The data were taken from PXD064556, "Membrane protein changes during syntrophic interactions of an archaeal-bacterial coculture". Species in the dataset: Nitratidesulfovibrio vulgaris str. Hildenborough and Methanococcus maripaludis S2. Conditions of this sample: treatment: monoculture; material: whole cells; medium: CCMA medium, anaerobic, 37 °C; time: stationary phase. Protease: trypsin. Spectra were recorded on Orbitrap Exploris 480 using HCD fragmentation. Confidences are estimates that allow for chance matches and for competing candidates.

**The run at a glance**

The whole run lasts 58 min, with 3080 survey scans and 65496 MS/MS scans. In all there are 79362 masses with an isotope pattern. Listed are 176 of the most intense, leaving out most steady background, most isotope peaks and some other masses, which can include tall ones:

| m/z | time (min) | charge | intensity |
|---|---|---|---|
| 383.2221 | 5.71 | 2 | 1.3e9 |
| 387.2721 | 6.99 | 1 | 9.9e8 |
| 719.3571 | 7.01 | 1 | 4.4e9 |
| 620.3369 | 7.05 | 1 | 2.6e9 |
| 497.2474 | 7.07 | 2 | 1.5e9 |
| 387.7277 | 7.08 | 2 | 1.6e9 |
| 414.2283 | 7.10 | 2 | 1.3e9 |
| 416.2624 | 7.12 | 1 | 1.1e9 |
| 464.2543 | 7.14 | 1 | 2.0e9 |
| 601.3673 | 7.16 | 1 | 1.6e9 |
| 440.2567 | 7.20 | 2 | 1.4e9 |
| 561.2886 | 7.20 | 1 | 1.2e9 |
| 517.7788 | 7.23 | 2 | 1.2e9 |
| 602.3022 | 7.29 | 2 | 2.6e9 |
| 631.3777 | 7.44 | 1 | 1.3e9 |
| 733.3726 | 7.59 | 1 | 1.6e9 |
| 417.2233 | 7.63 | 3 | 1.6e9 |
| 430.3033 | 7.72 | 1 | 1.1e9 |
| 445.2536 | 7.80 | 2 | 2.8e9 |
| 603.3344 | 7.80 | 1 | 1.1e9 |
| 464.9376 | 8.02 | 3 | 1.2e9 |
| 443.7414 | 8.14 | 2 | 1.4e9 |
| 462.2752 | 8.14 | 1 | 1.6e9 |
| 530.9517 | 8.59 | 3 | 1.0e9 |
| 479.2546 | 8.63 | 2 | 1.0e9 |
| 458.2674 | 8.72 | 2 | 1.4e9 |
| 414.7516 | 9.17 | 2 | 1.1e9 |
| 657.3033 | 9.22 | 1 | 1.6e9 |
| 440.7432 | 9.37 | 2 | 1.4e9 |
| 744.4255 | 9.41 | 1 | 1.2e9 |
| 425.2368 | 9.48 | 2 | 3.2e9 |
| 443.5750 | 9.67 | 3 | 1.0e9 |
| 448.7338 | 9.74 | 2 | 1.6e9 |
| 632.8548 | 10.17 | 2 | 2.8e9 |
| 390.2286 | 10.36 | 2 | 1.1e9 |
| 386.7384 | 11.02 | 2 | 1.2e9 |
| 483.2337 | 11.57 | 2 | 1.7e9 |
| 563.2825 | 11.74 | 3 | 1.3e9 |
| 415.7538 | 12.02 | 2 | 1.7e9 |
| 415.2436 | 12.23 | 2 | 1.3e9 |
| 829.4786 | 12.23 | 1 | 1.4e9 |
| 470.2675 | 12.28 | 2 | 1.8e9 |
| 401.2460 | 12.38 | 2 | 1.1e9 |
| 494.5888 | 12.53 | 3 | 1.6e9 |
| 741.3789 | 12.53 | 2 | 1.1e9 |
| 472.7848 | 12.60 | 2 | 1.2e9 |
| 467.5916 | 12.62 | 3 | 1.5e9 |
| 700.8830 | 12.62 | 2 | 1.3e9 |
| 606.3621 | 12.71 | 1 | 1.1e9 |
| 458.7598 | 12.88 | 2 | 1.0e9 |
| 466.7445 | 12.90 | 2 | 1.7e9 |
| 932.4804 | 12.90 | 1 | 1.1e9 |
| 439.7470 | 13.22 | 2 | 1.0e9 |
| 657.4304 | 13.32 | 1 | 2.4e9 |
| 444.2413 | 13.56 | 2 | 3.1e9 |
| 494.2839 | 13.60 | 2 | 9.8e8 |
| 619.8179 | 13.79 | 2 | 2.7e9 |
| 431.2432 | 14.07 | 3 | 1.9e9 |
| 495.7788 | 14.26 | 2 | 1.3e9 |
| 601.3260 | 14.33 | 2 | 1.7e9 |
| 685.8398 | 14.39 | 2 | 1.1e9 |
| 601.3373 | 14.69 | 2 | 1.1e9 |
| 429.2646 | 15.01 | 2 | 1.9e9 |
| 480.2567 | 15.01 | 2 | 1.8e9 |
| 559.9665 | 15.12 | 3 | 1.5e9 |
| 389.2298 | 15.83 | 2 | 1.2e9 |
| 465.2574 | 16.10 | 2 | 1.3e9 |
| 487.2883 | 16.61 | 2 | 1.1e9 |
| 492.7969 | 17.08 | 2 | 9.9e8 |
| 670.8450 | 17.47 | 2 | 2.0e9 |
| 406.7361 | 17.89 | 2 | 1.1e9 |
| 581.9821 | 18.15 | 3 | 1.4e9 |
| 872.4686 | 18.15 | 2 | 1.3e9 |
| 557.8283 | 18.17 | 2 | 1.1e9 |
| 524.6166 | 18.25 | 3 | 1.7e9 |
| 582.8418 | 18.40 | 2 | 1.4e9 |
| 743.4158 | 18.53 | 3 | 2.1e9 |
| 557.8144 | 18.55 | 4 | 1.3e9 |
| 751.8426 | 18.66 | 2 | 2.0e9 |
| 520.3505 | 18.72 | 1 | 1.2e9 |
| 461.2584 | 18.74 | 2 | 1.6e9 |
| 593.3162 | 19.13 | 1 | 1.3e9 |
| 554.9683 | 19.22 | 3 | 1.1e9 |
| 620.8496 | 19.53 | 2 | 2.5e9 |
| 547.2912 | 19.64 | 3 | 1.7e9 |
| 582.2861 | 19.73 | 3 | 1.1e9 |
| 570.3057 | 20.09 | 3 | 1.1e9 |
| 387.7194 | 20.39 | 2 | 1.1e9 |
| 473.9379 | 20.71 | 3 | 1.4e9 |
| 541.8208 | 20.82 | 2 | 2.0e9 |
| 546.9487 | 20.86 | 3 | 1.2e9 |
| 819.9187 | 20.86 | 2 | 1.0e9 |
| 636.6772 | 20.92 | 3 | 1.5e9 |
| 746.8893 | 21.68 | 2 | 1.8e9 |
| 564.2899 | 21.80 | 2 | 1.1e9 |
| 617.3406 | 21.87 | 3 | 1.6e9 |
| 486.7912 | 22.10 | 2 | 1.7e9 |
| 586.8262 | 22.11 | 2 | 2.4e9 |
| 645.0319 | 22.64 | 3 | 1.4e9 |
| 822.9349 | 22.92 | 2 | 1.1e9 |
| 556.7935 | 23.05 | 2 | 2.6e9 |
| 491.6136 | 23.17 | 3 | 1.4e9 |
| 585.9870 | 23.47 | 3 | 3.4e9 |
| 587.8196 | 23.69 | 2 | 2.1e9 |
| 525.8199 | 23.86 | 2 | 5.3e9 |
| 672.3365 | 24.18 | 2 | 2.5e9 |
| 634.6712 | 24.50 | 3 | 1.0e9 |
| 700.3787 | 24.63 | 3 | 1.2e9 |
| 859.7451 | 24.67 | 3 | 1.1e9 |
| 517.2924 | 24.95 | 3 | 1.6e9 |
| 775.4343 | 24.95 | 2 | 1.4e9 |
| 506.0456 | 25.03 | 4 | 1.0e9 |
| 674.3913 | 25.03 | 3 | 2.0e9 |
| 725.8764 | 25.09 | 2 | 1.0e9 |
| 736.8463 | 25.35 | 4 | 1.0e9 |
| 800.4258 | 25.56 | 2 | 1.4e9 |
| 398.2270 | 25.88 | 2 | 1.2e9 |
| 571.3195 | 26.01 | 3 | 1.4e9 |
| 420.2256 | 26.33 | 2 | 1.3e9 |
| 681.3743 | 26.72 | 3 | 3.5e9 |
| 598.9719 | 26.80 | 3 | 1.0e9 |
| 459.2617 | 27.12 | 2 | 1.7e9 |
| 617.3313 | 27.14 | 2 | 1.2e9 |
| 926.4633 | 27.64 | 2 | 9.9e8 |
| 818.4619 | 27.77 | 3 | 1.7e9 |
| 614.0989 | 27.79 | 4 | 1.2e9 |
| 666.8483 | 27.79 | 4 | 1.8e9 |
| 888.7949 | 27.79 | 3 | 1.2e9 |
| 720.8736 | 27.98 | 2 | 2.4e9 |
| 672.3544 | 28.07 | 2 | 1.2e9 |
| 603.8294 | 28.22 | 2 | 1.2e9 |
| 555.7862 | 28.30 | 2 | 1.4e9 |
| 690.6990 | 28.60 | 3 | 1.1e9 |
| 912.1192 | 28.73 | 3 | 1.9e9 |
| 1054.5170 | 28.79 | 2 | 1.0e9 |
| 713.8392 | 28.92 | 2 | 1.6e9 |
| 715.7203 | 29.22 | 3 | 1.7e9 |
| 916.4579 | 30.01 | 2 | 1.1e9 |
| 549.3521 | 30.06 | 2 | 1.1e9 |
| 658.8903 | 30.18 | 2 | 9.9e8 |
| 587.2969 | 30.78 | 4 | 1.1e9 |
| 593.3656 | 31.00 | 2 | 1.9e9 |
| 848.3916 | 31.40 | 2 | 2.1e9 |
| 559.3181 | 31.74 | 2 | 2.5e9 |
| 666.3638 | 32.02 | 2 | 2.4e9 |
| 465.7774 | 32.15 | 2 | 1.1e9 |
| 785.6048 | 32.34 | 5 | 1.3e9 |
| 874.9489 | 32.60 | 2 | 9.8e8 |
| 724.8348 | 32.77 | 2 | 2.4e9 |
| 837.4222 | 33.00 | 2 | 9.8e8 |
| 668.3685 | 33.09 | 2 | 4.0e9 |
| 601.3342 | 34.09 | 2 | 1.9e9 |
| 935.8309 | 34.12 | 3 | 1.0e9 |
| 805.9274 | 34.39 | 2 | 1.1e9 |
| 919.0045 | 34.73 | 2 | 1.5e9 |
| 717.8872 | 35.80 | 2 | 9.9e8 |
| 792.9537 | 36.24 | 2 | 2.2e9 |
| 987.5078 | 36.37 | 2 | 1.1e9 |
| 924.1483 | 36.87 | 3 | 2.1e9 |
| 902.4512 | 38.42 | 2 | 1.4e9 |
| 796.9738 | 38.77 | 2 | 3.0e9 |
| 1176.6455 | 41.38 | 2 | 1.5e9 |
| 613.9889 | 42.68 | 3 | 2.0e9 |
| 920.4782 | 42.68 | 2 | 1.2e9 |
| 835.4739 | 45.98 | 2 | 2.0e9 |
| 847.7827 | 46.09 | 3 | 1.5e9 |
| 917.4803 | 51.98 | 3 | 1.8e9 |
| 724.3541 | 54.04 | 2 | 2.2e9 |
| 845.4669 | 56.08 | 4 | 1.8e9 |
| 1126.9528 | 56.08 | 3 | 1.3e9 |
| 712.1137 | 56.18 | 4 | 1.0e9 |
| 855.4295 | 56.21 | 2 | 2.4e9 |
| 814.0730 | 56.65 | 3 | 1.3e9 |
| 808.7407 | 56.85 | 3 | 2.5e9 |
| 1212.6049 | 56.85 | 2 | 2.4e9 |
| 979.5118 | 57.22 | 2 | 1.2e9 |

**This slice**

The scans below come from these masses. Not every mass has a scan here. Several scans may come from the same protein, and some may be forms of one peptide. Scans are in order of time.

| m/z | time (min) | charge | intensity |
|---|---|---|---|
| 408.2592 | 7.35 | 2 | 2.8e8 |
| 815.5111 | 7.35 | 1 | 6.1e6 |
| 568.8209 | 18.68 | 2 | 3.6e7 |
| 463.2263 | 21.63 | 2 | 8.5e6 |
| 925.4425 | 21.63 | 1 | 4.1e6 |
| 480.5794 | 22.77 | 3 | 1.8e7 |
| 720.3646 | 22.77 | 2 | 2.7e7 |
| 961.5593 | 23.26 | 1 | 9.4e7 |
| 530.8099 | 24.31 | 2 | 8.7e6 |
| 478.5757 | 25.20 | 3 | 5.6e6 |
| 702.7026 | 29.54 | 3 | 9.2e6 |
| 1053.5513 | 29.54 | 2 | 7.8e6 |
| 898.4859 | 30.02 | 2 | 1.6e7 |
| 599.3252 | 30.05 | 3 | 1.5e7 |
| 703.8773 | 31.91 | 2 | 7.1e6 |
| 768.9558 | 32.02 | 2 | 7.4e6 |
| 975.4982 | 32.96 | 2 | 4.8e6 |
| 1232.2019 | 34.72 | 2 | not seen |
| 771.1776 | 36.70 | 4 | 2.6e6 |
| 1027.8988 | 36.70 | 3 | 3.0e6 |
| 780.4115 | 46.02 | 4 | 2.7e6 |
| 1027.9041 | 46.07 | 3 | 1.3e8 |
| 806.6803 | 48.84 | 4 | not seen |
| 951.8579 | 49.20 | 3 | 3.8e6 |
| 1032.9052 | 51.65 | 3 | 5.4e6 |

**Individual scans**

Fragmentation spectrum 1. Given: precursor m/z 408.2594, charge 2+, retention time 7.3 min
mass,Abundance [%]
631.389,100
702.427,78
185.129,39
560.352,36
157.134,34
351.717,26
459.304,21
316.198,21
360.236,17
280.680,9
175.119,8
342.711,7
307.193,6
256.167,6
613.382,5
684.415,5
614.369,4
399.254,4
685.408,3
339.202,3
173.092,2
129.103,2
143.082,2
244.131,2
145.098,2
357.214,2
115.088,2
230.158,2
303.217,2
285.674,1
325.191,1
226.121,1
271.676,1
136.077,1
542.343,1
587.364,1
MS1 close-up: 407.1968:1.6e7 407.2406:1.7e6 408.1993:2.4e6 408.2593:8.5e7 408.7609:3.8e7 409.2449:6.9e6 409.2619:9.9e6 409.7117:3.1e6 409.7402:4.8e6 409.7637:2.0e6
Interpretation: IAATVGKR (very strong)
Source protein: Large ribosomal subunit protein eL32 (rpl32e, Q6LXD6)
Annotated peaks:
mz,ion
631.389,y_6
702.427,y_7
185.129,b_2
560.352,y_5
157.134,a_2
351.717,y_7(2+)
459.304,y_4
316.198,y_6(2+)
360.236,y_3
280.680,y_5(2+)
175.119,y_1
342.711,y_7-H2O(2+)
307.193,y_6-H2O(2+)
256.167,b_3
613.382,y_6-H2O
684.415,y_7-H2O
614.369,y_6-NH3
399.254,parent-H2O(2+)
339.202,b_4-H2O
173.092,internal AT
143.082,internal AA
244.131,internal AAT
145.098,internal AT-CO
357.214,b_4
115.088,internal AA-CO
230.158,y_4(2+)
303.217,y_2
271.676,y_5-H2O(2+)
542.343,y_5-H2O

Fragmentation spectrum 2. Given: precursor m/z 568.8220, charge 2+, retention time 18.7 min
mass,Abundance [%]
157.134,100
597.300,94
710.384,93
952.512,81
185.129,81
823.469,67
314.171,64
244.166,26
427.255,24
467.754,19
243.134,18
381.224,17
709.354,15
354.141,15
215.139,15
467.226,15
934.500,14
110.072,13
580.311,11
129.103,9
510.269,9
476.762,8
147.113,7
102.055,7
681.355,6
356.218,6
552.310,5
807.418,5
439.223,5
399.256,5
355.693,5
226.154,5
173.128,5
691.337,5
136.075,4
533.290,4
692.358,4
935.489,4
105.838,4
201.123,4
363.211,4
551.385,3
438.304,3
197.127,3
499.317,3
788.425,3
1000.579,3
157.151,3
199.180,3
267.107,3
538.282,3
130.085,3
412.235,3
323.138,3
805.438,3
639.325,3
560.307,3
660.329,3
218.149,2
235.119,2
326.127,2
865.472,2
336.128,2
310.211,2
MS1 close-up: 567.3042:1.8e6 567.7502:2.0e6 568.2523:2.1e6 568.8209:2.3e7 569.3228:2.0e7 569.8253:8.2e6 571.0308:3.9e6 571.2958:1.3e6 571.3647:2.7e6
Interpretation: ALELISEHPK (very strong)
Source protein: Putative mechanosensitive ion channel (MMP1486, Q6LX66)
Annotated peaks:
mz,ion
157.134,a_2
597.300,y_5
710.384,y_6
952.512,y_8
185.129,b_2
823.469,y_7
314.171,b_3
244.166,y_2
427.255,b_4
467.754,y_8-H2O(2+)
243.134,internal LE
381.224,y_3
354.141,internal SEH
215.139,internal LE-CO
467.226,internal ISEH
934.500,y_8-H2O
110.072,imm(H)
129.103,y_1-H2O
510.269,y_4
476.762,y_8(2+)
147.113,y_1
102.055,imm(E)
356.218,internal LEL
355.693,y_6(2+)
226.154,y_2-H2O
173.128,internal IS-CO
935.489,y_8-NH3
201.123,internal IS
363.211,y_3-H2O
267.107,internal EH
130.085,y_1-NH3
412.235,y_7(2+)
560.307,parent-NH3(2+)
235.119,internal HP
336.128,internal SEH-H2O

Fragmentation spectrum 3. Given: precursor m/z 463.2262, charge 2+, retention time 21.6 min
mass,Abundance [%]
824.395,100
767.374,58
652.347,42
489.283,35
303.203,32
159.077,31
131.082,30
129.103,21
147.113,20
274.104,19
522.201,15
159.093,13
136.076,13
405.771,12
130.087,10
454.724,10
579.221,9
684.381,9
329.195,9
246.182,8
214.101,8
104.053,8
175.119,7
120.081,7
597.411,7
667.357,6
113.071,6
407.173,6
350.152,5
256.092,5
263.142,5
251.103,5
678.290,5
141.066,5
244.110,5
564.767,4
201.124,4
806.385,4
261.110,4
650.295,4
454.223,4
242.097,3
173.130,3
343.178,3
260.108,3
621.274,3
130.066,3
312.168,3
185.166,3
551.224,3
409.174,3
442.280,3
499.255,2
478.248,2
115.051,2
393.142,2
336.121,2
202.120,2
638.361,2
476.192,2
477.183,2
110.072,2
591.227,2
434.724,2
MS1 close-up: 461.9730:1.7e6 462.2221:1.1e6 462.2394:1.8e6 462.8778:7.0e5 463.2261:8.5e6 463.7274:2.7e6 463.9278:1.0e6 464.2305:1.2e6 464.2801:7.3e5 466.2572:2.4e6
Interpretation: TGDYWGVK (very strong)
Source protein: Putative mechanosensitive ion channel (MMP1486, Q6LX66)
Annotated peaks:
mz,ion
824.395,y_7
767.374,y_6
652.347,y_5
489.283,y_4
303.203,y_3
159.077,b_2
131.082,a_2
129.103,y_1-H2O
147.113,y_1
274.104,b_3
522.201,internal GDYW
159.093,imm(W)
136.076,imm(Y)
130.087,y_1-NH3
246.182,y_2
407.173,internal YWG
350.152,internal YW
256.092,b_3-H2O
141.066,b_2-H2O
244.110,internal WG
806.385,y_7-H2O
454.223,parent-H2O(2+)
343.178,internal WGV
336.121,internal GDY

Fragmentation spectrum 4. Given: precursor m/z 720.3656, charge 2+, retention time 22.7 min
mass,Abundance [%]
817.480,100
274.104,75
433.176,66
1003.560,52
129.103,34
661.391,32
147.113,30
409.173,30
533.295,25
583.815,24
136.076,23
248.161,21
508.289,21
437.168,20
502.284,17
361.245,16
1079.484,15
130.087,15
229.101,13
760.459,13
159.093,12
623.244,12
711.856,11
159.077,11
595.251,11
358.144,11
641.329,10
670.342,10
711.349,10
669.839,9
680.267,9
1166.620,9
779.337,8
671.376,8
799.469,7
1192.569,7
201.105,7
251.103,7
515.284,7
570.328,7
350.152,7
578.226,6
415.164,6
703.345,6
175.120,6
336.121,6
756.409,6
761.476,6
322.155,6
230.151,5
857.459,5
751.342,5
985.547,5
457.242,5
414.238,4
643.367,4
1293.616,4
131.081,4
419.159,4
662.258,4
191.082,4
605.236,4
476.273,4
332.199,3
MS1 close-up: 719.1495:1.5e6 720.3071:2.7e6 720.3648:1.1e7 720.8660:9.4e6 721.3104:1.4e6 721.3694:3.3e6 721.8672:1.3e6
Relative to scan 3, the neutral mass is about 514.28 Da heavier. Shared peaks include scan 3's b_2, b_3 and y_1. Shifted by that mass: scan 3's y_2 to 760.459 (y_7 here), y_3 to 817.480 (y_8 here), y_4 to 1003.560 (y_9 here), y_5 to 1166.620 (y_10 here).
Interpretation: TGDYWGVKGDLTK (very strong)
Source protein: Putative mechanosensitive ion channel (MMP1486, Q6LX66)
Annotated peaks:
mz,ion
817.480,y_8
274.104,b_3
1003.560,y_9
129.103,y_1-H2O
661.391,y_6
147.113,y_1
409.173,a_4
533.295,y_5
583.815,y_10(2+)
136.076,imm(Y)
248.161,y_2
437.168,b_4
502.284,y_9(2+)
361.245,y_3
1079.484,b_10
130.087,y_1-NH3
760.459,y_7
159.093,imm(W)
623.244,b_5
711.856,parent-NH3(2+)
159.077,b_2
595.251,a_5
641.329,y_11(2+)
670.342,y_12(2+) 13C
669.839,y_12(2+)
680.267,b_6
1166.620,y_10
779.337,b_7
799.469,y_8-H2O
1192.569,b_11
515.284,y_5-H2O
350.152,internal YW
336.121,internal GDY
322.155,internal YW-CO
230.151,y_2-H2O
751.342,a_7
985.547,y_9-H2O
414.238,internal KGDL
1293.616,b_12
131.081,a_2
419.159,b_4-H2O
662.258,b_6-H2O
605.236,b_5-H2O
476.273,y_4

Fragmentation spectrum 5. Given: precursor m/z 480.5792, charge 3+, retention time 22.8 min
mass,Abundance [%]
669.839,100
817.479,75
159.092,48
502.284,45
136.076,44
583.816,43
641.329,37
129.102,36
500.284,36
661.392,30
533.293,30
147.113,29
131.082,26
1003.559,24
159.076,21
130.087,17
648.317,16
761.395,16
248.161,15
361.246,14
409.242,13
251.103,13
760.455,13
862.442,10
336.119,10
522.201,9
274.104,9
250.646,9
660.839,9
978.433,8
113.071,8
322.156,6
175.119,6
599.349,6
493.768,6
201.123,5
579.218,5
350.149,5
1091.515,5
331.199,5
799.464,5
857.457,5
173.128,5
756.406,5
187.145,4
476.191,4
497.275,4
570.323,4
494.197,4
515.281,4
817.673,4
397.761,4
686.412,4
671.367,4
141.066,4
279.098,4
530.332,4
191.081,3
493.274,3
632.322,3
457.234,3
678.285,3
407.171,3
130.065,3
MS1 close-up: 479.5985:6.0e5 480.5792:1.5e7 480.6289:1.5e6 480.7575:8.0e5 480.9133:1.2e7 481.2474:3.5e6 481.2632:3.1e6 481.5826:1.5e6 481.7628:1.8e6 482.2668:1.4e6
The same neutral mass as scan 4, at another charge and at about the same time. Recurring here: that scan's y_6, y_7, y_8, y_9, y_9(2+), y_10(2+), y_11(2+) and y_12(2+).
Interpretation: TGDYWGVKGDLTK (very strong)
Source protein: Putative mechanosensitive ion channel (MMP1486, Q6LX66)
Annotated peaks:
mz,ion
669.839,y_12(2+)
817.479,y_8
159.092,imm(W)
502.284,y_9(2+)
136.076,imm(Y)
583.816,y_10(2+)
641.329,y_11(2+)
129.102,y_1-H2O
661.392,y_6
533.293,y_5
147.113,y_1
131.082,a_2
1003.559,y_9
159.076,b_2
130.087,y_1-NH3
248.161,y_2
361.246,y_3
409.242,y_8(2+)
251.103,internal DY-CO
760.455,y_7
336.119,internal GDY
522.201,internal GDYW
274.104,b_3
660.839,y_12-H2O(2+)
322.156,internal YW-CO
493.768,y_9-NH3(2+)
350.149,internal YW
331.199,y_6(2+)
799.464,y_8-H2O
515.281,y_5-H2O
141.066,b_2-H2O
279.098,internal DY
493.274,y_9-H2O(2+)
632.322,y_11-H2O(2+)
407.171,internal YWG

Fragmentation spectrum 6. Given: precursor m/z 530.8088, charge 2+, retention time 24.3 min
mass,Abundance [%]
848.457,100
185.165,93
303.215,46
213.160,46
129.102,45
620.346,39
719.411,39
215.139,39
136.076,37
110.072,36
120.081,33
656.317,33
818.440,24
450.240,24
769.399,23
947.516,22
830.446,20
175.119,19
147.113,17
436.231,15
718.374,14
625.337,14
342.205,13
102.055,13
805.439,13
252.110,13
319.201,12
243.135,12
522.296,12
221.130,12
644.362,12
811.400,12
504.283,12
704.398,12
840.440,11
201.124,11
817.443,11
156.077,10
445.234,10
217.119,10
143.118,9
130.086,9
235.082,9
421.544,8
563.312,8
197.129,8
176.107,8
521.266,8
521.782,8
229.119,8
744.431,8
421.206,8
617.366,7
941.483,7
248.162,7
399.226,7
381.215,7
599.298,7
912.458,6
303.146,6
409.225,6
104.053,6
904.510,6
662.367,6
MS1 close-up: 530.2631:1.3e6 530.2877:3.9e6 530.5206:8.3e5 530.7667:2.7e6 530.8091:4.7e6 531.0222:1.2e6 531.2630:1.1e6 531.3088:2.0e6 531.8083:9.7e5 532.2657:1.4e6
Interpretation: IVEVGIMATK (very strong)
Source protein: Putative mechanosensitive ion channel (MMP1486, Q6LX66)
Annotated peaks:
mz,ion
848.457,y_8
185.165,a_2
213.160,b_2
129.102,y_1-H2O
620.346,y_6
719.411,y_7
450.240,y_4
947.516,y_9
830.446,y_8-H2O
147.113,y_1
342.205,b_3
102.055,imm(E)
319.201,y_3
522.296,parent-NH3(2+)
201.124,internal VE-CO
130.086,y_1-NH3
229.119,internal VE
248.162,y_2
399.226,internal EVGI
104.053,imm(M)
Likely also present: NHGQAEKYLHTALGYNFR, 4+, precursor 530.52. Ions: y_1 175.119, b_2 252.110, y_3 436.231, y_4 599.298, y_5 656.317, y_6 769.399, y_7 840.440, y_8 941.483

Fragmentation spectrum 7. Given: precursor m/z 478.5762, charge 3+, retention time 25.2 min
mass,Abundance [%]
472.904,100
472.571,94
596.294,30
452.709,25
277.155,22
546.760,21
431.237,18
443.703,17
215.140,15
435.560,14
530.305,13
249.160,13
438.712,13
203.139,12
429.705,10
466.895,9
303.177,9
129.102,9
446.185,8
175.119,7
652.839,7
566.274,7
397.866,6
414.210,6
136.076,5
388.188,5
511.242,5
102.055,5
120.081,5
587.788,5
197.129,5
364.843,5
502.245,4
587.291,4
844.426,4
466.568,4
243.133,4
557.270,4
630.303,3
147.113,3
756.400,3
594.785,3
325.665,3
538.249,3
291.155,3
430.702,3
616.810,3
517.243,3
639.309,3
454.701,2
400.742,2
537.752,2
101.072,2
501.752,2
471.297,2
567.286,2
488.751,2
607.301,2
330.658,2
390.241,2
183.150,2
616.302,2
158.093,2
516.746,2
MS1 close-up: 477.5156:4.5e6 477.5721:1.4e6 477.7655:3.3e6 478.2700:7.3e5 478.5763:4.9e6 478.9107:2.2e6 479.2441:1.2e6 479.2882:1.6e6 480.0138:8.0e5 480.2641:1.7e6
Interpretation: ELVALNPEVQGAR + a calcium ion in place of two protons (+37.947 Da) (site open) (strong)
Source protein: Large ribosomal subunit protein eL32 (rpl32e, Q6LXD6)
Annotated peaks:
mz,ion
472.904,parent-NH3(3+)
472.571,parent-H2O(3+)
596.294,y_11(2+)
546.760,y_10(2+)
431.237,y_4
215.140,a_2
435.560,y_12(3+)
530.305,y_5
303.177,y_3
446.185,y_8-NH3(2+)
175.119,y_1
652.839,y_12(2+)
397.866,y_11(3+)
414.210,y_4-NH3
511.242,y_9(2+)
102.055,a_1
587.788,y_11-H2O(2+) 13C
364.843,y_10(3+)
587.291,y_11-H2O(2+)
243.133,b_2
538.249,y_10-NH3(2+)
454.701,y_8(2+)
537.752,y_10-H2O(2+)
101.072,imm(Q)
158.093,y_1-NH3

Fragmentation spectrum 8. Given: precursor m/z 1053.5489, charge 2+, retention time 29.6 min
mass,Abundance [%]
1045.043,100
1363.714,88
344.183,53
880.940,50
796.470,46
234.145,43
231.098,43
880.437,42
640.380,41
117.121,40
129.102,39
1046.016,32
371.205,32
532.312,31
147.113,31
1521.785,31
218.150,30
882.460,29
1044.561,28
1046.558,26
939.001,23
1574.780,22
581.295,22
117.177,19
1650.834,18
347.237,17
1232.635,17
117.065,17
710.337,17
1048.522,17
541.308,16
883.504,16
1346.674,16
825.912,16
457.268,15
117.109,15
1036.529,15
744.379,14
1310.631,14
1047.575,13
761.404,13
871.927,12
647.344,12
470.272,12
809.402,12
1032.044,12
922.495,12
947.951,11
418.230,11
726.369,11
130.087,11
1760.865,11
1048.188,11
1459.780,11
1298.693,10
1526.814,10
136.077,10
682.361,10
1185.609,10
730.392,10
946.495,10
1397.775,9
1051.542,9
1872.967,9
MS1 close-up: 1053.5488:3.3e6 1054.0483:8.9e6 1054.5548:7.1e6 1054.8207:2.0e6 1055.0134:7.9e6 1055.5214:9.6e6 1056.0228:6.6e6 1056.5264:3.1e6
Interpretation: RVDVAVGVSYGENLDNALSK (very strong)
Source protein: Putative mechanosensitive ion channel (MMP1486, Q6LX66)
Annotated peaks:
mz,ion
1045.043,parent-NH3(2+)
880.940,b_17(2+) 13C
796.470,b_8
234.145,y_2
880.437,b_17(2+)
640.380,b_6
129.102,y_1-H2O
371.205,b_3
532.312,y_5
147.113,y_1
1046.558,b_10
1574.780,b_15
1232.635,b_12
541.308,b_5
883.504,b_9
1346.674,b_13
1310.631,y_12
871.927,b_17-NH3(2+)
647.344,y_6
470.272,b_4
130.087,y_1-NH3
1459.780,b_14
136.077,imm(Y)
730.392,b_14(2+)
1872.967,b_18
Likely also present: TEILEGTPSKEIVEYAEAK, 2+, precursor 1054.05. Ions: y_2 218.150, b_2 231.098, b_3 344.183, y_4 418.230, b_4 457.268, y_5 581.295, y_6 710.337, b_7 744.379, y_7 809.402, y_8 922.495, b_11 1185.609, b_12 1298.693, y_12 1363.714, y_14 1521.785, y_15 1650.834

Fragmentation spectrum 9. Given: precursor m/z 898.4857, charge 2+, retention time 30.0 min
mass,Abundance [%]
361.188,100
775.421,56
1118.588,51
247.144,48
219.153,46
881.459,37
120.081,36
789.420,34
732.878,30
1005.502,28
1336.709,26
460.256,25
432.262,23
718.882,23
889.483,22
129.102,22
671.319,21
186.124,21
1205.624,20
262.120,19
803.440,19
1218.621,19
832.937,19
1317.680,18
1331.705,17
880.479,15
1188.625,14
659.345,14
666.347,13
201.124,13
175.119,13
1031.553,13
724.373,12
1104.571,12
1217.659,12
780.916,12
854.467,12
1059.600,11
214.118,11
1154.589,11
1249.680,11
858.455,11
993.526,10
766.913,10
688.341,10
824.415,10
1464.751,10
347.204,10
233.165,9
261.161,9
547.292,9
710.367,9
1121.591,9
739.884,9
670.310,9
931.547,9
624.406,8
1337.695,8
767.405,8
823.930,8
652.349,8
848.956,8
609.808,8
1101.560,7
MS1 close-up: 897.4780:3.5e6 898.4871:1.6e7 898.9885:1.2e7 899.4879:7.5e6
Interpretation: VFNVSKQKQEEFLSL (very strong)
Source protein: Large ribosomal subunit protein eL32 (rpl32e, Q6LXD6)
Annotated peaks:
mz,ion
361.188,b_3
775.421,y_13(2+)
247.144,b_2
120.081,imm(F)
789.420,b_13(2+)
732.878,b_12(2+)
1336.709,y_11
460.256,b_4
432.262,a_4
889.483,parent-H2O(2+)
186.124,internal NV-CO
262.120,internal FN
803.440,b_7
832.937,b_14(2+)
1317.680,b_11
659.345,b_11(2+)
201.124,y_2-H2O
1059.600,b_9
214.118,internal NV
1249.680,y_10
993.526,y_8
1464.751,b_12
233.165,internal FL-CO
261.161,internal FL
547.292,b_5
1121.591,y_9
823.930,b_14-H2O(2+)
848.956,y_14(2+)

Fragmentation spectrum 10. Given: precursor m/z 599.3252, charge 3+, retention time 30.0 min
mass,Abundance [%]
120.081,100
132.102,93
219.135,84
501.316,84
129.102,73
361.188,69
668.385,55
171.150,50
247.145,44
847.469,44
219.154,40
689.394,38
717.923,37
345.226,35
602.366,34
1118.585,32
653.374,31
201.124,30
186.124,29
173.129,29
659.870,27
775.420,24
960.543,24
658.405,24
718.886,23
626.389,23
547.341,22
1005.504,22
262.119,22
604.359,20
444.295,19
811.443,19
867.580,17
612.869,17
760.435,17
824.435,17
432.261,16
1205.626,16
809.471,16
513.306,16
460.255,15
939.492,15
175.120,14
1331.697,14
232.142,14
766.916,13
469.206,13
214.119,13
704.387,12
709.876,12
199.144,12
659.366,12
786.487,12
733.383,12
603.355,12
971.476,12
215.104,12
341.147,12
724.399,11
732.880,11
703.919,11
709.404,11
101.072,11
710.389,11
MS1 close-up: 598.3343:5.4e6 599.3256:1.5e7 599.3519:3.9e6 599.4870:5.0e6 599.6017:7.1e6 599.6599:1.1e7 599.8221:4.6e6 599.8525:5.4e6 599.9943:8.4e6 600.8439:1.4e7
The same neutral mass as scan 9, at another charge and at about the same time. The peaks in common include scan 9's b_2, b_3, b_4, b_12(2+) and y_13(2+).
Interpretation: VFNVSKQKQEEFLSL (strong)
Source protein: Large ribosomal subunit protein eL32 (rpl32e, Q6LXD6)
Annotated peaks:
mz,ion
120.081,imm(F)
132.102,y_1
219.135,y_2
361.188,b_3
247.145,b_2
201.124,y_2-H2O
775.420,y_13(2+)
432.261,a_4
460.255,b_4
709.876,y_12-NH3(2+)
733.383,b_12(2+) 13C
732.880,b_12(2+)
101.072,imm(Q)
Likely also present: KAAELLKIPENQVLSASTGVIGR, 4+, precursor 599.35. Ions: y_1 175.120, y_2 232.142, y_3 345.226, y_4 444.295, y_5 501.316, b_5 513.306, y_6 602.366, b_6 626.389, y_7 689.394, y_8 760.435, y_9 847.469

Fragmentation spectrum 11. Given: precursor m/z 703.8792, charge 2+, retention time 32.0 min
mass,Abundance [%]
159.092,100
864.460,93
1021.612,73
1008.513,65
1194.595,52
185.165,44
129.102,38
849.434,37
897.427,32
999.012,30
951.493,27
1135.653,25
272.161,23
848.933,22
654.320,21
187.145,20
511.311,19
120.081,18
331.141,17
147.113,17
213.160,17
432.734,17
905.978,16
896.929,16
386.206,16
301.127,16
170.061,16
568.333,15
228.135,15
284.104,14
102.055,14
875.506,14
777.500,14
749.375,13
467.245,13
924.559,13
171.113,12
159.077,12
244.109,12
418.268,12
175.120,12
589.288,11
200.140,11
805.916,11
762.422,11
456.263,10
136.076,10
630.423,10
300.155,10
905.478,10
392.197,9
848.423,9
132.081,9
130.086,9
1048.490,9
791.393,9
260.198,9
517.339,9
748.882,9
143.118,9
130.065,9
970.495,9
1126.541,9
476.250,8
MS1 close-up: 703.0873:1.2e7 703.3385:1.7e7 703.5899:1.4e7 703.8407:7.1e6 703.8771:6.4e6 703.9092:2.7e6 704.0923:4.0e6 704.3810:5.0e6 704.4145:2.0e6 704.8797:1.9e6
Interpretation: LVWGSPITNYTR (very strong)
Source protein: Putative mechanosensitive ion channel (MMP1486, Q6LX66)
Annotated peaks:
mz,ion
159.092,imm(W)
864.460,y_7
1008.513,y_9
1194.595,y_10
185.165,a_2
951.493,y_8
654.320,y_5
331.141,internal WGS
213.160,b_2
432.734,y_7(2+)
467.245,y_8-H2O(2+)
175.120,y_1
589.288,y_10-NH3(2+)
456.263,b_4
136.076,imm(Y)
476.250,y_8(2+)

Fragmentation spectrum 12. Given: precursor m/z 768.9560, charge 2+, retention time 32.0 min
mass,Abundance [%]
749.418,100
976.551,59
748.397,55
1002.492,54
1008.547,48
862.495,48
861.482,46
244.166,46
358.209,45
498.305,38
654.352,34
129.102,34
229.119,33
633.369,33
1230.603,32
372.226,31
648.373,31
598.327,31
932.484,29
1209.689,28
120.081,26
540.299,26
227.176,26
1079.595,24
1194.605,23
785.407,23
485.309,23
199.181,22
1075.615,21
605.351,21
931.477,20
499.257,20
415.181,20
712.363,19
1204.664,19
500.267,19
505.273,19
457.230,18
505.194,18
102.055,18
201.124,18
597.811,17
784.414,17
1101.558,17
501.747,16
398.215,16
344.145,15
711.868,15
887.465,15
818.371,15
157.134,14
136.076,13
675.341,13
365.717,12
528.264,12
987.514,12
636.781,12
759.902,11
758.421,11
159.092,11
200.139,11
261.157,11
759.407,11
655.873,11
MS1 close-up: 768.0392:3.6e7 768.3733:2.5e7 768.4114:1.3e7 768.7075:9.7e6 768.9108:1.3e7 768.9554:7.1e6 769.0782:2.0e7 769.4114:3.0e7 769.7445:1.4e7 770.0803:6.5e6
Interpretation: LLTPDNVVITIPNK (strong)
Source protein: Putative mechanosensitive ion channel (MMP1486, Q6LX66)
Annotated peaks:
mz,ion
358.209,y_3
654.352,b_6
129.102,y_1-H2O
1209.689,y_11
540.299,b_5
227.176,b_2
199.181,a_2
605.351,y_11(2+)
261.157,y_2
655.873,y_12(2+)
Likely also present: ALKANPYEDVEVNITYIGAPK, 3+, precursor 769.08. Ions: y_2 244.166, y_4 372.226, y_5 485.309, b_5 498.305, y_6 648.373, y_7 749.418, b_7 758.421, b_8 887.465, y_9 976.551, b_9 1002.492, y_10 1075.615, b_10 1101.558, y_11 1204.664, b_11 1230.603

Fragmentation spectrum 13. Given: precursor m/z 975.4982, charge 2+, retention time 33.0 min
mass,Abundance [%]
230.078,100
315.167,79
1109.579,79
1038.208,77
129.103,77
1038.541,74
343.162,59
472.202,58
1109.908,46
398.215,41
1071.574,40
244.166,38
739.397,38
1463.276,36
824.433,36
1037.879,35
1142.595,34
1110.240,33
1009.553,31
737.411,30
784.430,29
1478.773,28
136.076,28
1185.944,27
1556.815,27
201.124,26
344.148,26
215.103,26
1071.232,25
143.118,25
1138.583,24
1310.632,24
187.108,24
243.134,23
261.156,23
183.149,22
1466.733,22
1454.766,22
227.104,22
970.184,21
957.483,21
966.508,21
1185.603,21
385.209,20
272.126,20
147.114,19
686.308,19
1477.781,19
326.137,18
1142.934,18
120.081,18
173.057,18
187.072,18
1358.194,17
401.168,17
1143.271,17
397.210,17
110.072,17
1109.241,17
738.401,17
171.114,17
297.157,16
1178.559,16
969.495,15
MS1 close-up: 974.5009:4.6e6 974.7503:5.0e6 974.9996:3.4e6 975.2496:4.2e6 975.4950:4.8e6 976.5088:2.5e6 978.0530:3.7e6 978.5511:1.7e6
Compared with scan 8, this peptide measures about 156.10 Da lighter. Recurring here: scan 8's y_1 and y_12. Moved by the same mass: that scan's b_3 to 215.103 (b_2 here), b_5 to 385.209 (b_4 here).
Interpretation: VDVAVGVSYGENLDNALSK (moderate)
Source protein: Putative mechanosensitive ion channel (MMP1486, Q6LX66), if the peptide is right
Annotated peaks:
mz,ion
129.103,y_1-H2O
136.076,imm(Y)
215.103,b_2
1310.632,y_12
187.108,a_2
1466.733,y_14
966.508,parent-H2O(2+)
385.209,b_4
147.114,y_1
Likely also present: DGGIEVDVGEPIVVYRETIMGTSPEIEGKSPNKHNK, 4+, precursor 974.50. Ions: b_2 173.057, b_3 230.078, y_2 261.156, b_4 343.162, y_3 398.215, y_6 737.411, y_9 1009.553, y_13 1477.781

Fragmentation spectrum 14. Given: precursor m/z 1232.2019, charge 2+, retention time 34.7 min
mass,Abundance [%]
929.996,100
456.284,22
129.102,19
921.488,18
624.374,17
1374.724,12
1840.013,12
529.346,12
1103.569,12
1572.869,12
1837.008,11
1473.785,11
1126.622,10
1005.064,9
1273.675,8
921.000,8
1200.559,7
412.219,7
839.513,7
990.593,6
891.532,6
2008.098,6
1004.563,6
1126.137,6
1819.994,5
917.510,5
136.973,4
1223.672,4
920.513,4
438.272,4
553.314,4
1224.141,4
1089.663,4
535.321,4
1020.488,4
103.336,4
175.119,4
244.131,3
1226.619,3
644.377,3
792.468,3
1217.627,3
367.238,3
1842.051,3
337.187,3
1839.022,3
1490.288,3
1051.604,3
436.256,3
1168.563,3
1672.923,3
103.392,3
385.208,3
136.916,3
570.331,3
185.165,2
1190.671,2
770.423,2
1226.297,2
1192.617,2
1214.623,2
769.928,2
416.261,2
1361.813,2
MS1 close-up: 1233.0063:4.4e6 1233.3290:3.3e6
Interpretation: VLKDPAPAVVVTGLGESSVDLQLR (very strong)
Source protein: Putative mechanosensitive ion channel (MMP1486, Q6LX66)
Annotated peaks:
mz,ion
456.284,b_4
624.374,b_6
1374.724,y_13
1840.013,y_18
529.346,y_4
1103.569,y_10
1572.869,y_15
1473.785,y_14
1005.064,y_20(2+) 13C
1273.675,y_12
412.219,internal KDPA
990.593,b_10
891.532,b_9
2008.098,y_20
1004.563,y_20(2+)
1126.137,y_22(2+)
1819.994,b_19
917.510,y_8
1223.672,parent-NH3(2+)
920.513,y_18(2+)
438.272,b_4-H2O
1089.663,b_11
535.321,b_5-H2O
175.119,y_1
244.131,internal KD
644.377,y_5
792.468,b_8
337.187,internal PAPA
436.256,internal PAPAV
185.165,a_2
416.261,y_3

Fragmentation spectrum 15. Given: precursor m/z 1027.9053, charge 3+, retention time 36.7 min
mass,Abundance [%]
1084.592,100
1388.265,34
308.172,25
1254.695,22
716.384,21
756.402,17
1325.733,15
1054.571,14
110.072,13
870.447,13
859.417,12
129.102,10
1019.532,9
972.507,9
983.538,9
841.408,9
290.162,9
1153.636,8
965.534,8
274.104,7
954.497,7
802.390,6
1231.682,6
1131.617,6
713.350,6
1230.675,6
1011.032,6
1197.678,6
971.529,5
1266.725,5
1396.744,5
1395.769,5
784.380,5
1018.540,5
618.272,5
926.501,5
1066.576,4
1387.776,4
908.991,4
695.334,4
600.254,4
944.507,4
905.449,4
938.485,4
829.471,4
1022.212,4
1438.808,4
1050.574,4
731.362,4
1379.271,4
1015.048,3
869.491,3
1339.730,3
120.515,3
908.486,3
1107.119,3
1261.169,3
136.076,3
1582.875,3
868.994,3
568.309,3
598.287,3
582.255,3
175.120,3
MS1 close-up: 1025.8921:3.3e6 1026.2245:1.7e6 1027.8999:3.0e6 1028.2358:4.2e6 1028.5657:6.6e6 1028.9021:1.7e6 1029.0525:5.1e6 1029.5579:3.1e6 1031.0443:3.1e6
Interpretation: GLHPSGLQDILVN[+0.9840]NVKELVALNPEVQGAR (weak); else GLHPSGLQDILVNN[+0.9840]VKELVALNPEVQGAR (very weak); else GLHPSGLQDILVNNVKELVALNPEVQGAR picked at isotope +1 (very weak)
Source protein: Large ribosomal subunit protein eL32 (rpl32e, Q6LXD6)
Annotated peaks (top candidate):
mz,ion
308.172,b_3
756.402,y_7
1054.571,y_10
110.072,imm(H)
870.447,y_8
983.538,y_9
290.162,b_3-H2O
1153.636,y_11
965.534,y_9-H2O
1231.682,b_12 13C
1131.617,b_11
1230.675,b_12
1266.725,y_12
1395.769,y_13
1018.540,b_10
926.501,y_17(2+)
1387.776,y_26(2+)
908.991,b_17(2+) 13C
905.449,b_9
1022.212,parent-NH3(3+)
869.491,y_16(2+) 13C
908.486,b_17(2+)
868.994,y_16(2+)
568.309,y_11-H2O(2+)
598.287,internal PSGLQD
175.120,y_1

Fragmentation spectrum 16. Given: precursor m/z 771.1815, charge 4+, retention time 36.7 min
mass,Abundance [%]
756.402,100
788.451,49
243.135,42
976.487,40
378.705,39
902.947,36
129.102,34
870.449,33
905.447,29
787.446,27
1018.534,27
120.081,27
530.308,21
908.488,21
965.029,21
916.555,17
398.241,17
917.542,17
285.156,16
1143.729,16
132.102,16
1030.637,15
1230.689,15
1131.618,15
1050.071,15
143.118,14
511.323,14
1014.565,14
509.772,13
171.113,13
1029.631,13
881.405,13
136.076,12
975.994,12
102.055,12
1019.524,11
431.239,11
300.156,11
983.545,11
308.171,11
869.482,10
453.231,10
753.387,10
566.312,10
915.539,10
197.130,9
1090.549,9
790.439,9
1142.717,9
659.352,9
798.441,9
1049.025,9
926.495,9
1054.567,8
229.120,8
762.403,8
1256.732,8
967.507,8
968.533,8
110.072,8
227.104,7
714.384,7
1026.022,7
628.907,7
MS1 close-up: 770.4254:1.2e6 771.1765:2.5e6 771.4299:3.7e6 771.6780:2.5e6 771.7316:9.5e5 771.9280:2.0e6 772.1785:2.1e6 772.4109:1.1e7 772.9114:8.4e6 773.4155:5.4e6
Interpretation: GLHPSGLQDILVNN[+0.9840]VKELVALNPEVQGAR (moderate)
Source protein: Large ribosomal subunit protein eL32 (rpl32e, Q6LXD6), if the peptide is right
Annotated peaks:
mz,ion
756.402,y_7
243.135,internal EL
378.705,y_7(2+)
870.449,y_8
905.447,b_9
1018.534,b_10
530.308,y_5
908.488,b_17(2+)
965.029,b_18(2+)
398.241,internal VALN
285.156,internal VQG
1230.689,b_12
1131.618,b_11
1050.071,b_20(2+)
143.118,a_2
1014.565,b_19(2+)
509.772,b_10(2+)
171.113,b_2
102.055,imm(E)
431.239,y_4
308.171,b_3
869.482,y_16(2+)
453.231,b_9(2+)
566.312,b_11(2+)
659.352,y_6
926.495,y_17(2+)
1054.567,y_10
229.120,internal DI
110.072,imm(H)
227.104,internal PE

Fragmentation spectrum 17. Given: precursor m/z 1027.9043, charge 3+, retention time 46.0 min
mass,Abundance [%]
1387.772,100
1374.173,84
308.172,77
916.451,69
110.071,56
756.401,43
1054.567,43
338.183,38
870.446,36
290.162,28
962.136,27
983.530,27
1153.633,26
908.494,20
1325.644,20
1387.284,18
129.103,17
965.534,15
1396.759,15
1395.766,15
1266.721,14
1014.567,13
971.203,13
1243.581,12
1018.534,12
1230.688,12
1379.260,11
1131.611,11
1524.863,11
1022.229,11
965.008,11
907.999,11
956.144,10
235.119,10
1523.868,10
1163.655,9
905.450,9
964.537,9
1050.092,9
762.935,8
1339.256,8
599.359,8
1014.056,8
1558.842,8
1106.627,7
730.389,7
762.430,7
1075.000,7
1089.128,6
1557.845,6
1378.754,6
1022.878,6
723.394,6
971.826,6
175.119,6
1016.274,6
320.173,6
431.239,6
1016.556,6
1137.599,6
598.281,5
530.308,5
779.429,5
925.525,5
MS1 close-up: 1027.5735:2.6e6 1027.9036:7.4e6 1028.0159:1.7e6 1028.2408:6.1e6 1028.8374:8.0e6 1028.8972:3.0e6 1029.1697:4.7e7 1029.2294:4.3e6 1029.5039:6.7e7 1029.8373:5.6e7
Relative to scan 7, the neutral mass is about 1647.98 Da heavier. The peaks in common include scan 7's y_1, y_4 and y_5.
Interpretation: GLHPSGLQDILVNN[+0.9840]VKELVALNPEVQGAR (weak); else GLHPSGLQDILVN[+0.9840]NVKELVALNPEVQGAR (weak)
Source protein: Large ribosomal subunit protein eL32 (rpl32e, Q6LXD6)
Annotated peaks (top candidate):
mz,ion
1387.772,y_26(2+)
308.172,b_3
110.071,imm(H)
756.401,y_7
1054.567,y_10
870.446,y_8
290.162,b_3-H2O
983.530,y_9
1153.633,y_11
908.494,b_17(2+)
965.534,y_9-H2O
1396.759,y_13 13C
1395.766,y_13
1266.721,y_12
1014.567,b_19(2+)
971.203,y_27(3+)
1018.534,b_10
1230.688,b_12
1379.260,y_26-NH3(2+)
1131.611,b_11
1524.863,y_14 13C
1022.229,parent-NH3(3+)
235.119,internal HP
1523.868,y_14
1163.655,b_22(2+)
905.450,b_9
1050.092,b_20(2+)
762.935,y_14(2+) 13C
1339.256,y_25(2+)
1558.842,b_15
1106.627,b_21(2+)
730.389,b_14(2+)
762.430,y_14(2+)
1089.128,y_20(2+)
1378.754,y_13-NH3
175.119,y_1
431.239,y_4
530.308,y_5

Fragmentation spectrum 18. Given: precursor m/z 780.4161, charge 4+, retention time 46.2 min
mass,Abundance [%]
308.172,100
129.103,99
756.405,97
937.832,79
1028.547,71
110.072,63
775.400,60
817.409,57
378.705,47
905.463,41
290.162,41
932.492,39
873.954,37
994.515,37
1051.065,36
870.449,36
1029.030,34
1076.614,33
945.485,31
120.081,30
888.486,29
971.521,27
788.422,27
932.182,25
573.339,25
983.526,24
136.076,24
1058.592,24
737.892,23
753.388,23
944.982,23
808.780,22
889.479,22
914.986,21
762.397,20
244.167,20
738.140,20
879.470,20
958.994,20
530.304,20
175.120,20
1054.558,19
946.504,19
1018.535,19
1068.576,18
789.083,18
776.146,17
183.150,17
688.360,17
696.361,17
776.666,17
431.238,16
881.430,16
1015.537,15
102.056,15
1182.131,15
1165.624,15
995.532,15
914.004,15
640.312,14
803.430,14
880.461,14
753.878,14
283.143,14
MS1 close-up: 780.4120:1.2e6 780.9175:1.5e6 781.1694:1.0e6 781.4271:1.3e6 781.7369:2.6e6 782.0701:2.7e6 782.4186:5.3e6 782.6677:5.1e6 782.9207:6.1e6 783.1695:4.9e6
Interpretation: GLHPSGLQDILVNNVKELVALNPEVQGAR plus a calcium ion in place of two protons (+37.947 Da), site not determined (weak)
Source protein: Large ribosomal subunit protein eL32 (rpl32e, Q6LXD6), if the peptide is right
Annotated peaks:
mz,ion
308.172,b_3
756.405,y_7
937.832,y_26(3+)
110.072,imm(H)
378.705,y_7(2+)
905.463,b_9
290.162,b_3-H2O
994.515,y_18(2+)
1051.065,y_19(2+)
870.449,y_8
945.485,y_17(2+) 13C
788.422,b_22(3+)
983.526,y_9
737.892,y_27(4+)
944.982,y_17(2+)
738.140,y_27(4+) 13C
530.304,y_5
175.120,y_1
1054.558,y_10
1018.535,b_10
1068.576,b_20(2+)
431.238,y_4
102.056,imm(E)
1182.131,b_22(2+)

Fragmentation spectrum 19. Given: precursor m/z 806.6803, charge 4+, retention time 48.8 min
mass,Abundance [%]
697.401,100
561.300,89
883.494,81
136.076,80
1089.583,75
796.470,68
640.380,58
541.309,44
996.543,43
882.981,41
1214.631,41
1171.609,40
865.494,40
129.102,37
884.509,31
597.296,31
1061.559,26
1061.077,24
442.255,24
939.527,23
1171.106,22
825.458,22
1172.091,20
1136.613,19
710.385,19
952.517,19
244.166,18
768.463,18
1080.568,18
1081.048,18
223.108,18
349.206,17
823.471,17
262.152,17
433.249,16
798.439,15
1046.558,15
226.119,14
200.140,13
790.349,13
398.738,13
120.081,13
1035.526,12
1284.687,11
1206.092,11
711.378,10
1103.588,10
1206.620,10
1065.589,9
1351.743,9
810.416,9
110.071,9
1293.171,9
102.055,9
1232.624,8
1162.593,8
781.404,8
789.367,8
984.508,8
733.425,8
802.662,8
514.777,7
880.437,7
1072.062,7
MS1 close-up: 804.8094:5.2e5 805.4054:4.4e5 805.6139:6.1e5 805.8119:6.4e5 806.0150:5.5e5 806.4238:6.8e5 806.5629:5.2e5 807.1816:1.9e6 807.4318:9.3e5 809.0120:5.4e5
Against scan 8, the neutral mass is about 1117.61 Da heavier. The peaks in common include that scan's b_5, b_6, b_8, b_9, b_10, b_12 and b_17(2+). Shifted by that mass: scan 8's y_2 to 1351.743 (y_12 here).
Interpretation: RVDVAVGVSYGENLDNALSKALELISEHPK (very strong)
Source protein: Putative mechanosensitive ion channel (MMP1486, Q6LX66)
Annotated peaks:
mz,ion
697.401,b_7
883.494,b_9
136.076,imm(Y)
1089.583,y_20(2+)
796.470,b_8
640.380,b_6
541.309,b_5
996.543,y_18(2+)
882.981,y_16(2+)
1214.631,y_22(2+)
1171.609,y_21(2+) 13C
865.494,b_9-H2O
129.102,y_1-H2O
597.296,y_5
1061.077,y_19(2+)
442.255,b_9(2+)
939.527,y_17(2+)
1171.106,y_21(2+)
825.458,y_15(2+)
1136.613,y_10
710.385,y_6
952.517,y_8
244.166,y_2
1080.568,y_20-H2O(2+)
1081.048,y_20-NH3(2+)
349.206,b_7(2+)
823.471,y_7
262.152,b_5-H2O(2+)
433.249,b_9-H2O(2+)
1046.558,b_10
200.140,internal KA
398.738,b_8(2+)
120.081,b_2-NH3(2+)
1035.526,b_20-H2O(2+)
1206.092,y_22-NH3(2+)
1103.588,b_11
1065.589,y_9
1351.743,y_12
110.071,imm(H)
102.055,imm(E)
1232.624,b_12
1162.593,y_21-NH3(2+)
514.777,b_10-H2O(2+)
880.437,b_17(2+)

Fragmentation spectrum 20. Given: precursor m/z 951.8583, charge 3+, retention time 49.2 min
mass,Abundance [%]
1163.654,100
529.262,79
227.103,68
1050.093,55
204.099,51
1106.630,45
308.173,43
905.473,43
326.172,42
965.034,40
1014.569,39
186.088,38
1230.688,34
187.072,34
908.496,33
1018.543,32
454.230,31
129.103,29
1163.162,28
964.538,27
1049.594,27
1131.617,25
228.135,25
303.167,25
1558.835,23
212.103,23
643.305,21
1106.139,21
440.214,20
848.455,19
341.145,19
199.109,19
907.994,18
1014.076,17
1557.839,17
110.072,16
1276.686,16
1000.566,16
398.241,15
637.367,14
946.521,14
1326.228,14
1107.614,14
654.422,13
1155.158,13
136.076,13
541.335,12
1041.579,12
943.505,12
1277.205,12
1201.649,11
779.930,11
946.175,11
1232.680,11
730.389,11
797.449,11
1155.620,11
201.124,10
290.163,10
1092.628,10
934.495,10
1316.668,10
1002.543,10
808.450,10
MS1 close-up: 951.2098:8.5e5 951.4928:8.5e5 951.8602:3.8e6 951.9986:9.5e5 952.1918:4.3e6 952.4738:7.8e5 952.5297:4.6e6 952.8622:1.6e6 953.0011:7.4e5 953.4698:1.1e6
Interpretation: GLHPSGLQDILVNNVKELVALNPEVQG (very strong)
Source protein: Large ribosomal subunit protein eL32 (rpl32e, Q6LXD6)
Annotated peaks:
mz,ion
529.262,y_5
1050.093,b_20(2+) 13C
204.099,y_2
308.173,b_3
326.172,internal PEV
965.034,b_18(2+) 13C
1014.569,b_19(2+) 13C
186.088,y_2-H2O
1230.688,b_12
187.072,y_2-NH3
908.496,y_9-H2O
1018.543,b_10
454.230,internal LNPE
1163.162,b_22(2+)
964.538,b_18(2+)
1049.594,b_20(2+)
1131.617,b_11
303.167,y_3
1558.835,b_15 13C
643.305,y_6
1106.139,b_21(2+)
440.214,internal NPEV
341.145,internal NPE
907.994,b_17(2+)
1014.076,b_19(2+)
1557.839,b_15
110.072,imm(H)
398.241,internal VALN
946.175,parent-NH3(3+)
290.163,b_3-H2O

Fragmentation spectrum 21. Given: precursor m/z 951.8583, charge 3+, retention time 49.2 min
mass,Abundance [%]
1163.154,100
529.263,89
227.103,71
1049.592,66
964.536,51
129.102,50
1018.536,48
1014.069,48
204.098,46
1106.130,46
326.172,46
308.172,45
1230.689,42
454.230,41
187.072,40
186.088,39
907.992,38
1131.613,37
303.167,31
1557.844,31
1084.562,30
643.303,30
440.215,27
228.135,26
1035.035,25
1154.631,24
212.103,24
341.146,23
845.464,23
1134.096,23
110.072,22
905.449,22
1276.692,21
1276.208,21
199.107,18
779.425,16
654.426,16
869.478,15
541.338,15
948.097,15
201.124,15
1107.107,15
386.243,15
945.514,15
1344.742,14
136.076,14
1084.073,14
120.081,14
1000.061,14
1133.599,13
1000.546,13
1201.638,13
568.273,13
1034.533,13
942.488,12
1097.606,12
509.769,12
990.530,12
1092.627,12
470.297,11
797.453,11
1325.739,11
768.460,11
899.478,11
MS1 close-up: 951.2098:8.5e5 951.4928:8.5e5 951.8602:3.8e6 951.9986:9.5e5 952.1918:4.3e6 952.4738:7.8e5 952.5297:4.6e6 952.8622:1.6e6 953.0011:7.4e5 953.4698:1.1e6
Same precursor as scan 20 and at about the same time. The peaks in common include scan 20's b_19(2+), b_20(2+), b_21(2+), b_22(2+), y_2, y_3, y_5 and y_6.
Interpretation: GLHPSGLQDILVNNVKELVALNPEVQG (very strong)
Source protein: Large ribosomal subunit protein eL32 (rpl32e, Q6LXD6)
Annotated peaks:
mz,ion
1163.154,b_22(2+)
529.263,y_5
227.103,internal PE
1049.592,b_20(2+)
964.536,b_18(2+)
1018.536,b_10
1014.069,b_19(2+)
204.098,y_2
1106.130,b_21(2+)
326.172,internal PEV
308.172,b_3
1230.689,b_12
454.230,internal LNPE
187.072,y_2-NH3
186.088,y_2-H2O
907.992,b_17(2+)
1131.613,b_11
303.167,y_3
1557.844,b_15
643.303,y_6
440.215,internal NPEV
228.135,internal LN
1154.631,b_22-NH3(2+)
212.103,internal NP
341.146,internal NPE
110.072,imm(H)
905.449,b_9
1276.208,b_24(2+)
199.107,internal PE-CO
779.425,b_15(2+)
1344.742,b_13
1097.606,b_21-NH3(2+)
509.769,b_10(2+)
470.297,internal VKEL
1325.739,b_25(2+)
899.478,b_17-NH3(2+)

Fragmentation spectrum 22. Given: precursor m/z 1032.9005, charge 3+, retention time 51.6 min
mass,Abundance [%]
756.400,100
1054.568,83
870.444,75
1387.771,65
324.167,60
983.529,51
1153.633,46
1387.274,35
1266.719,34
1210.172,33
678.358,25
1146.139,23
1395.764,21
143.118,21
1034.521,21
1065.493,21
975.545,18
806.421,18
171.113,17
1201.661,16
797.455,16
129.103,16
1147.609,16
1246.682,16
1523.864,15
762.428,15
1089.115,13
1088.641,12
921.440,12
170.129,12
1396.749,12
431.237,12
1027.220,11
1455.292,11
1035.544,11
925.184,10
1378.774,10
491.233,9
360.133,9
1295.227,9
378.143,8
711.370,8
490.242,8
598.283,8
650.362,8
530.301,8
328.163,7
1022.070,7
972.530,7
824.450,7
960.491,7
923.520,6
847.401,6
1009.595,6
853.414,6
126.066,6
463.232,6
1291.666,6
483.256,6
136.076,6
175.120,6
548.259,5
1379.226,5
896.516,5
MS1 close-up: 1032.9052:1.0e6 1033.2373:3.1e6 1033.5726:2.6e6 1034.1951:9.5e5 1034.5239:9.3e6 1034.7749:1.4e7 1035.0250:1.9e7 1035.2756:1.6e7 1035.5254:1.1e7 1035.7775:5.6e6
Compared with scan 7, this peptide measures about 1662.97 Da heavier. Shared peaks include that scan's y_1, y_4 and y_5.
Interpretation: GLH[+15.9949]PSGLQDILVNNVKELVALNPEVQGAR (strong)
Source protein: Large ribosomal subunit protein eL32 (rpl32e, Q6LXD6)
Annotated peaks:
mz,ion
756.400,y_7
1054.568,y_10
870.444,y_8
1387.771,y_26(2+) 13C
324.167,b_3
983.529,y_9
1153.633,y_11
1387.274,y_26(2+)
1266.719,y_12
1210.172,y_22(2+)
678.358,b_7
1146.139,y_21(2+)
1395.764,y_13
143.118,a_2
1034.521,b_10
975.545,y_18(2+)
806.421,b_8
171.113,b_2
1201.661,y_22-NH3(2+)
1147.609,b_11
1246.682,b_12
1523.864,y_14
762.428,y_14(2+)
1088.641,y_20(2+)
921.440,b_9
431.237,y_4
1027.220,parent-NH3(3+)
1455.292,y_27-NH3(2+)
925.184,y_26(3+)
1295.227,y_24(2+)
490.242,b_5-H2O
598.283,internal PSGLQD
650.362,a_7
530.301,y_5
328.163,internal VNN
1022.070,b_19(2+)
972.530,b_18(2+)
853.414,y_8-NH3
483.256,y_9-H2O(2+)
175.120,y_1

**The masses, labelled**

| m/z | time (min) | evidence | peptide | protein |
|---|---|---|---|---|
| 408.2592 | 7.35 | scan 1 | IAATVGKR | rpl32e |
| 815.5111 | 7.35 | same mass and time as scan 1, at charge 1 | IAATVGKR | rpl32e |
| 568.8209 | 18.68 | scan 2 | ALELISEHPK | Putative mechanosensitive ion channel (Q6LX66) |
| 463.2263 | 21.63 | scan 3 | TGDYWGVK | Putative mechanosensitive ion channel (Q6LX66) |
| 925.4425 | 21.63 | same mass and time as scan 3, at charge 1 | TGDYWGVK | Putative mechanosensitive ion channel (Q6LX66) |
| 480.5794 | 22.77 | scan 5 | TGDYWGVKGDLTK | Putative mechanosensitive ion channel (Q6LX66) |
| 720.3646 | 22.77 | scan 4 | TGDYWGVKGDLTK | Putative mechanosensitive ion channel (Q6LX66) |
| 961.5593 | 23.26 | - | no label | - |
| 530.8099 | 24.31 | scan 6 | IVEVGIMATK | Putative mechanosensitive ion channel (Q6LX66) |
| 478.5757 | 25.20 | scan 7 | ELVALNPEVQGAR with a calcium ion in place of two protons (+37.947 Da) (unlocalised) | rpl32e |
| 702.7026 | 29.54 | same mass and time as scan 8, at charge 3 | RVDVAVGVSYGENLDNALSK | Putative mechanosensitive ion channel (Q6LX66) |
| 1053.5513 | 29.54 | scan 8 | RVDVAVGVSYGENLDNALSK | Putative mechanosensitive ion channel (Q6LX66) |
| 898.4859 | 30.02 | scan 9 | VFNVSKQKQEEFLSL | rpl32e |
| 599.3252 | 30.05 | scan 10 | VFNVSKQKQEEFLSL | rpl32e |
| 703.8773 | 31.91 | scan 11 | LVWGSPITNYTR | Putative mechanosensitive ion channel (Q6LX66) |
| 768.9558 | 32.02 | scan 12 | LLTPDNVVITIPNK | Putative mechanosensitive ion channel (Q6LX66) |
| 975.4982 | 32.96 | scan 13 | VDVAVGVSYGENLDNALSK (uncertain) | Putative mechanosensitive ion channel (Q6LX66), if the peptide is right |
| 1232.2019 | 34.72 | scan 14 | VLKDPAPAVVVTGLGESSVDLQLR | Putative mechanosensitive ion channel (Q6LX66) |
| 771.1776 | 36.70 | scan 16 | GLHPSGLQDILVNN[+0.9840]VKELVALNPEVQGAR (uncertain) | rpl32e, if the peptide is right |
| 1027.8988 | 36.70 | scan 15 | GLHPSGLQDILVN[+0.9840]NVKELVALNPEVQGAR (modification uncertain) | rpl32e |
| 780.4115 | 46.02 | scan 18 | GLHPSGLQDILVNNVKELVALNPEVQGAR with a calcium ion in place of two protons (+37.947 Da); the site is not settled (only a guess) | rpl32e, if the peptide is right |
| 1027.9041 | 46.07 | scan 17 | GLHPSGLQDILVNN[+0.9840]VKELVALNPEVQGAR (site uncertain) | rpl32e |
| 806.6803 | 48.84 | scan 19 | RVDVAVGVSYGENLDNALSKALELISEHPK | Putative mechanosensitive ion channel (Q6LX66) |
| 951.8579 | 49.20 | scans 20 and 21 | GLHPSGLQDILVNNVKELVALNPEVQG | rpl32e |
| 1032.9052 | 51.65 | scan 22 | GLH[+15.9949]PSGLQDILVNNVKELVALNPEVQGAR | rpl32e |

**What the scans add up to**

- Scans 1, 7, 9, 10, 15, 17, 20, 21 and 22: 5 peptides of Large ribosomal subunit protein eL32 (rpl32e, Q6LXD6). These scans cover residues 69-105 and 121-135 of its 135 residues. Scans 16 and 18 may belong here too.
- Scans 2, 3, 4, 5, 6, 8, 11, 12, 14 and 19: 9 peptides of Putative mechanosensitive ion channel (MMP1486, Q6LX66). These scans cover residues 132-167, 172-225 and 230-242 of its 267 residues. Scan 13 may belong here too.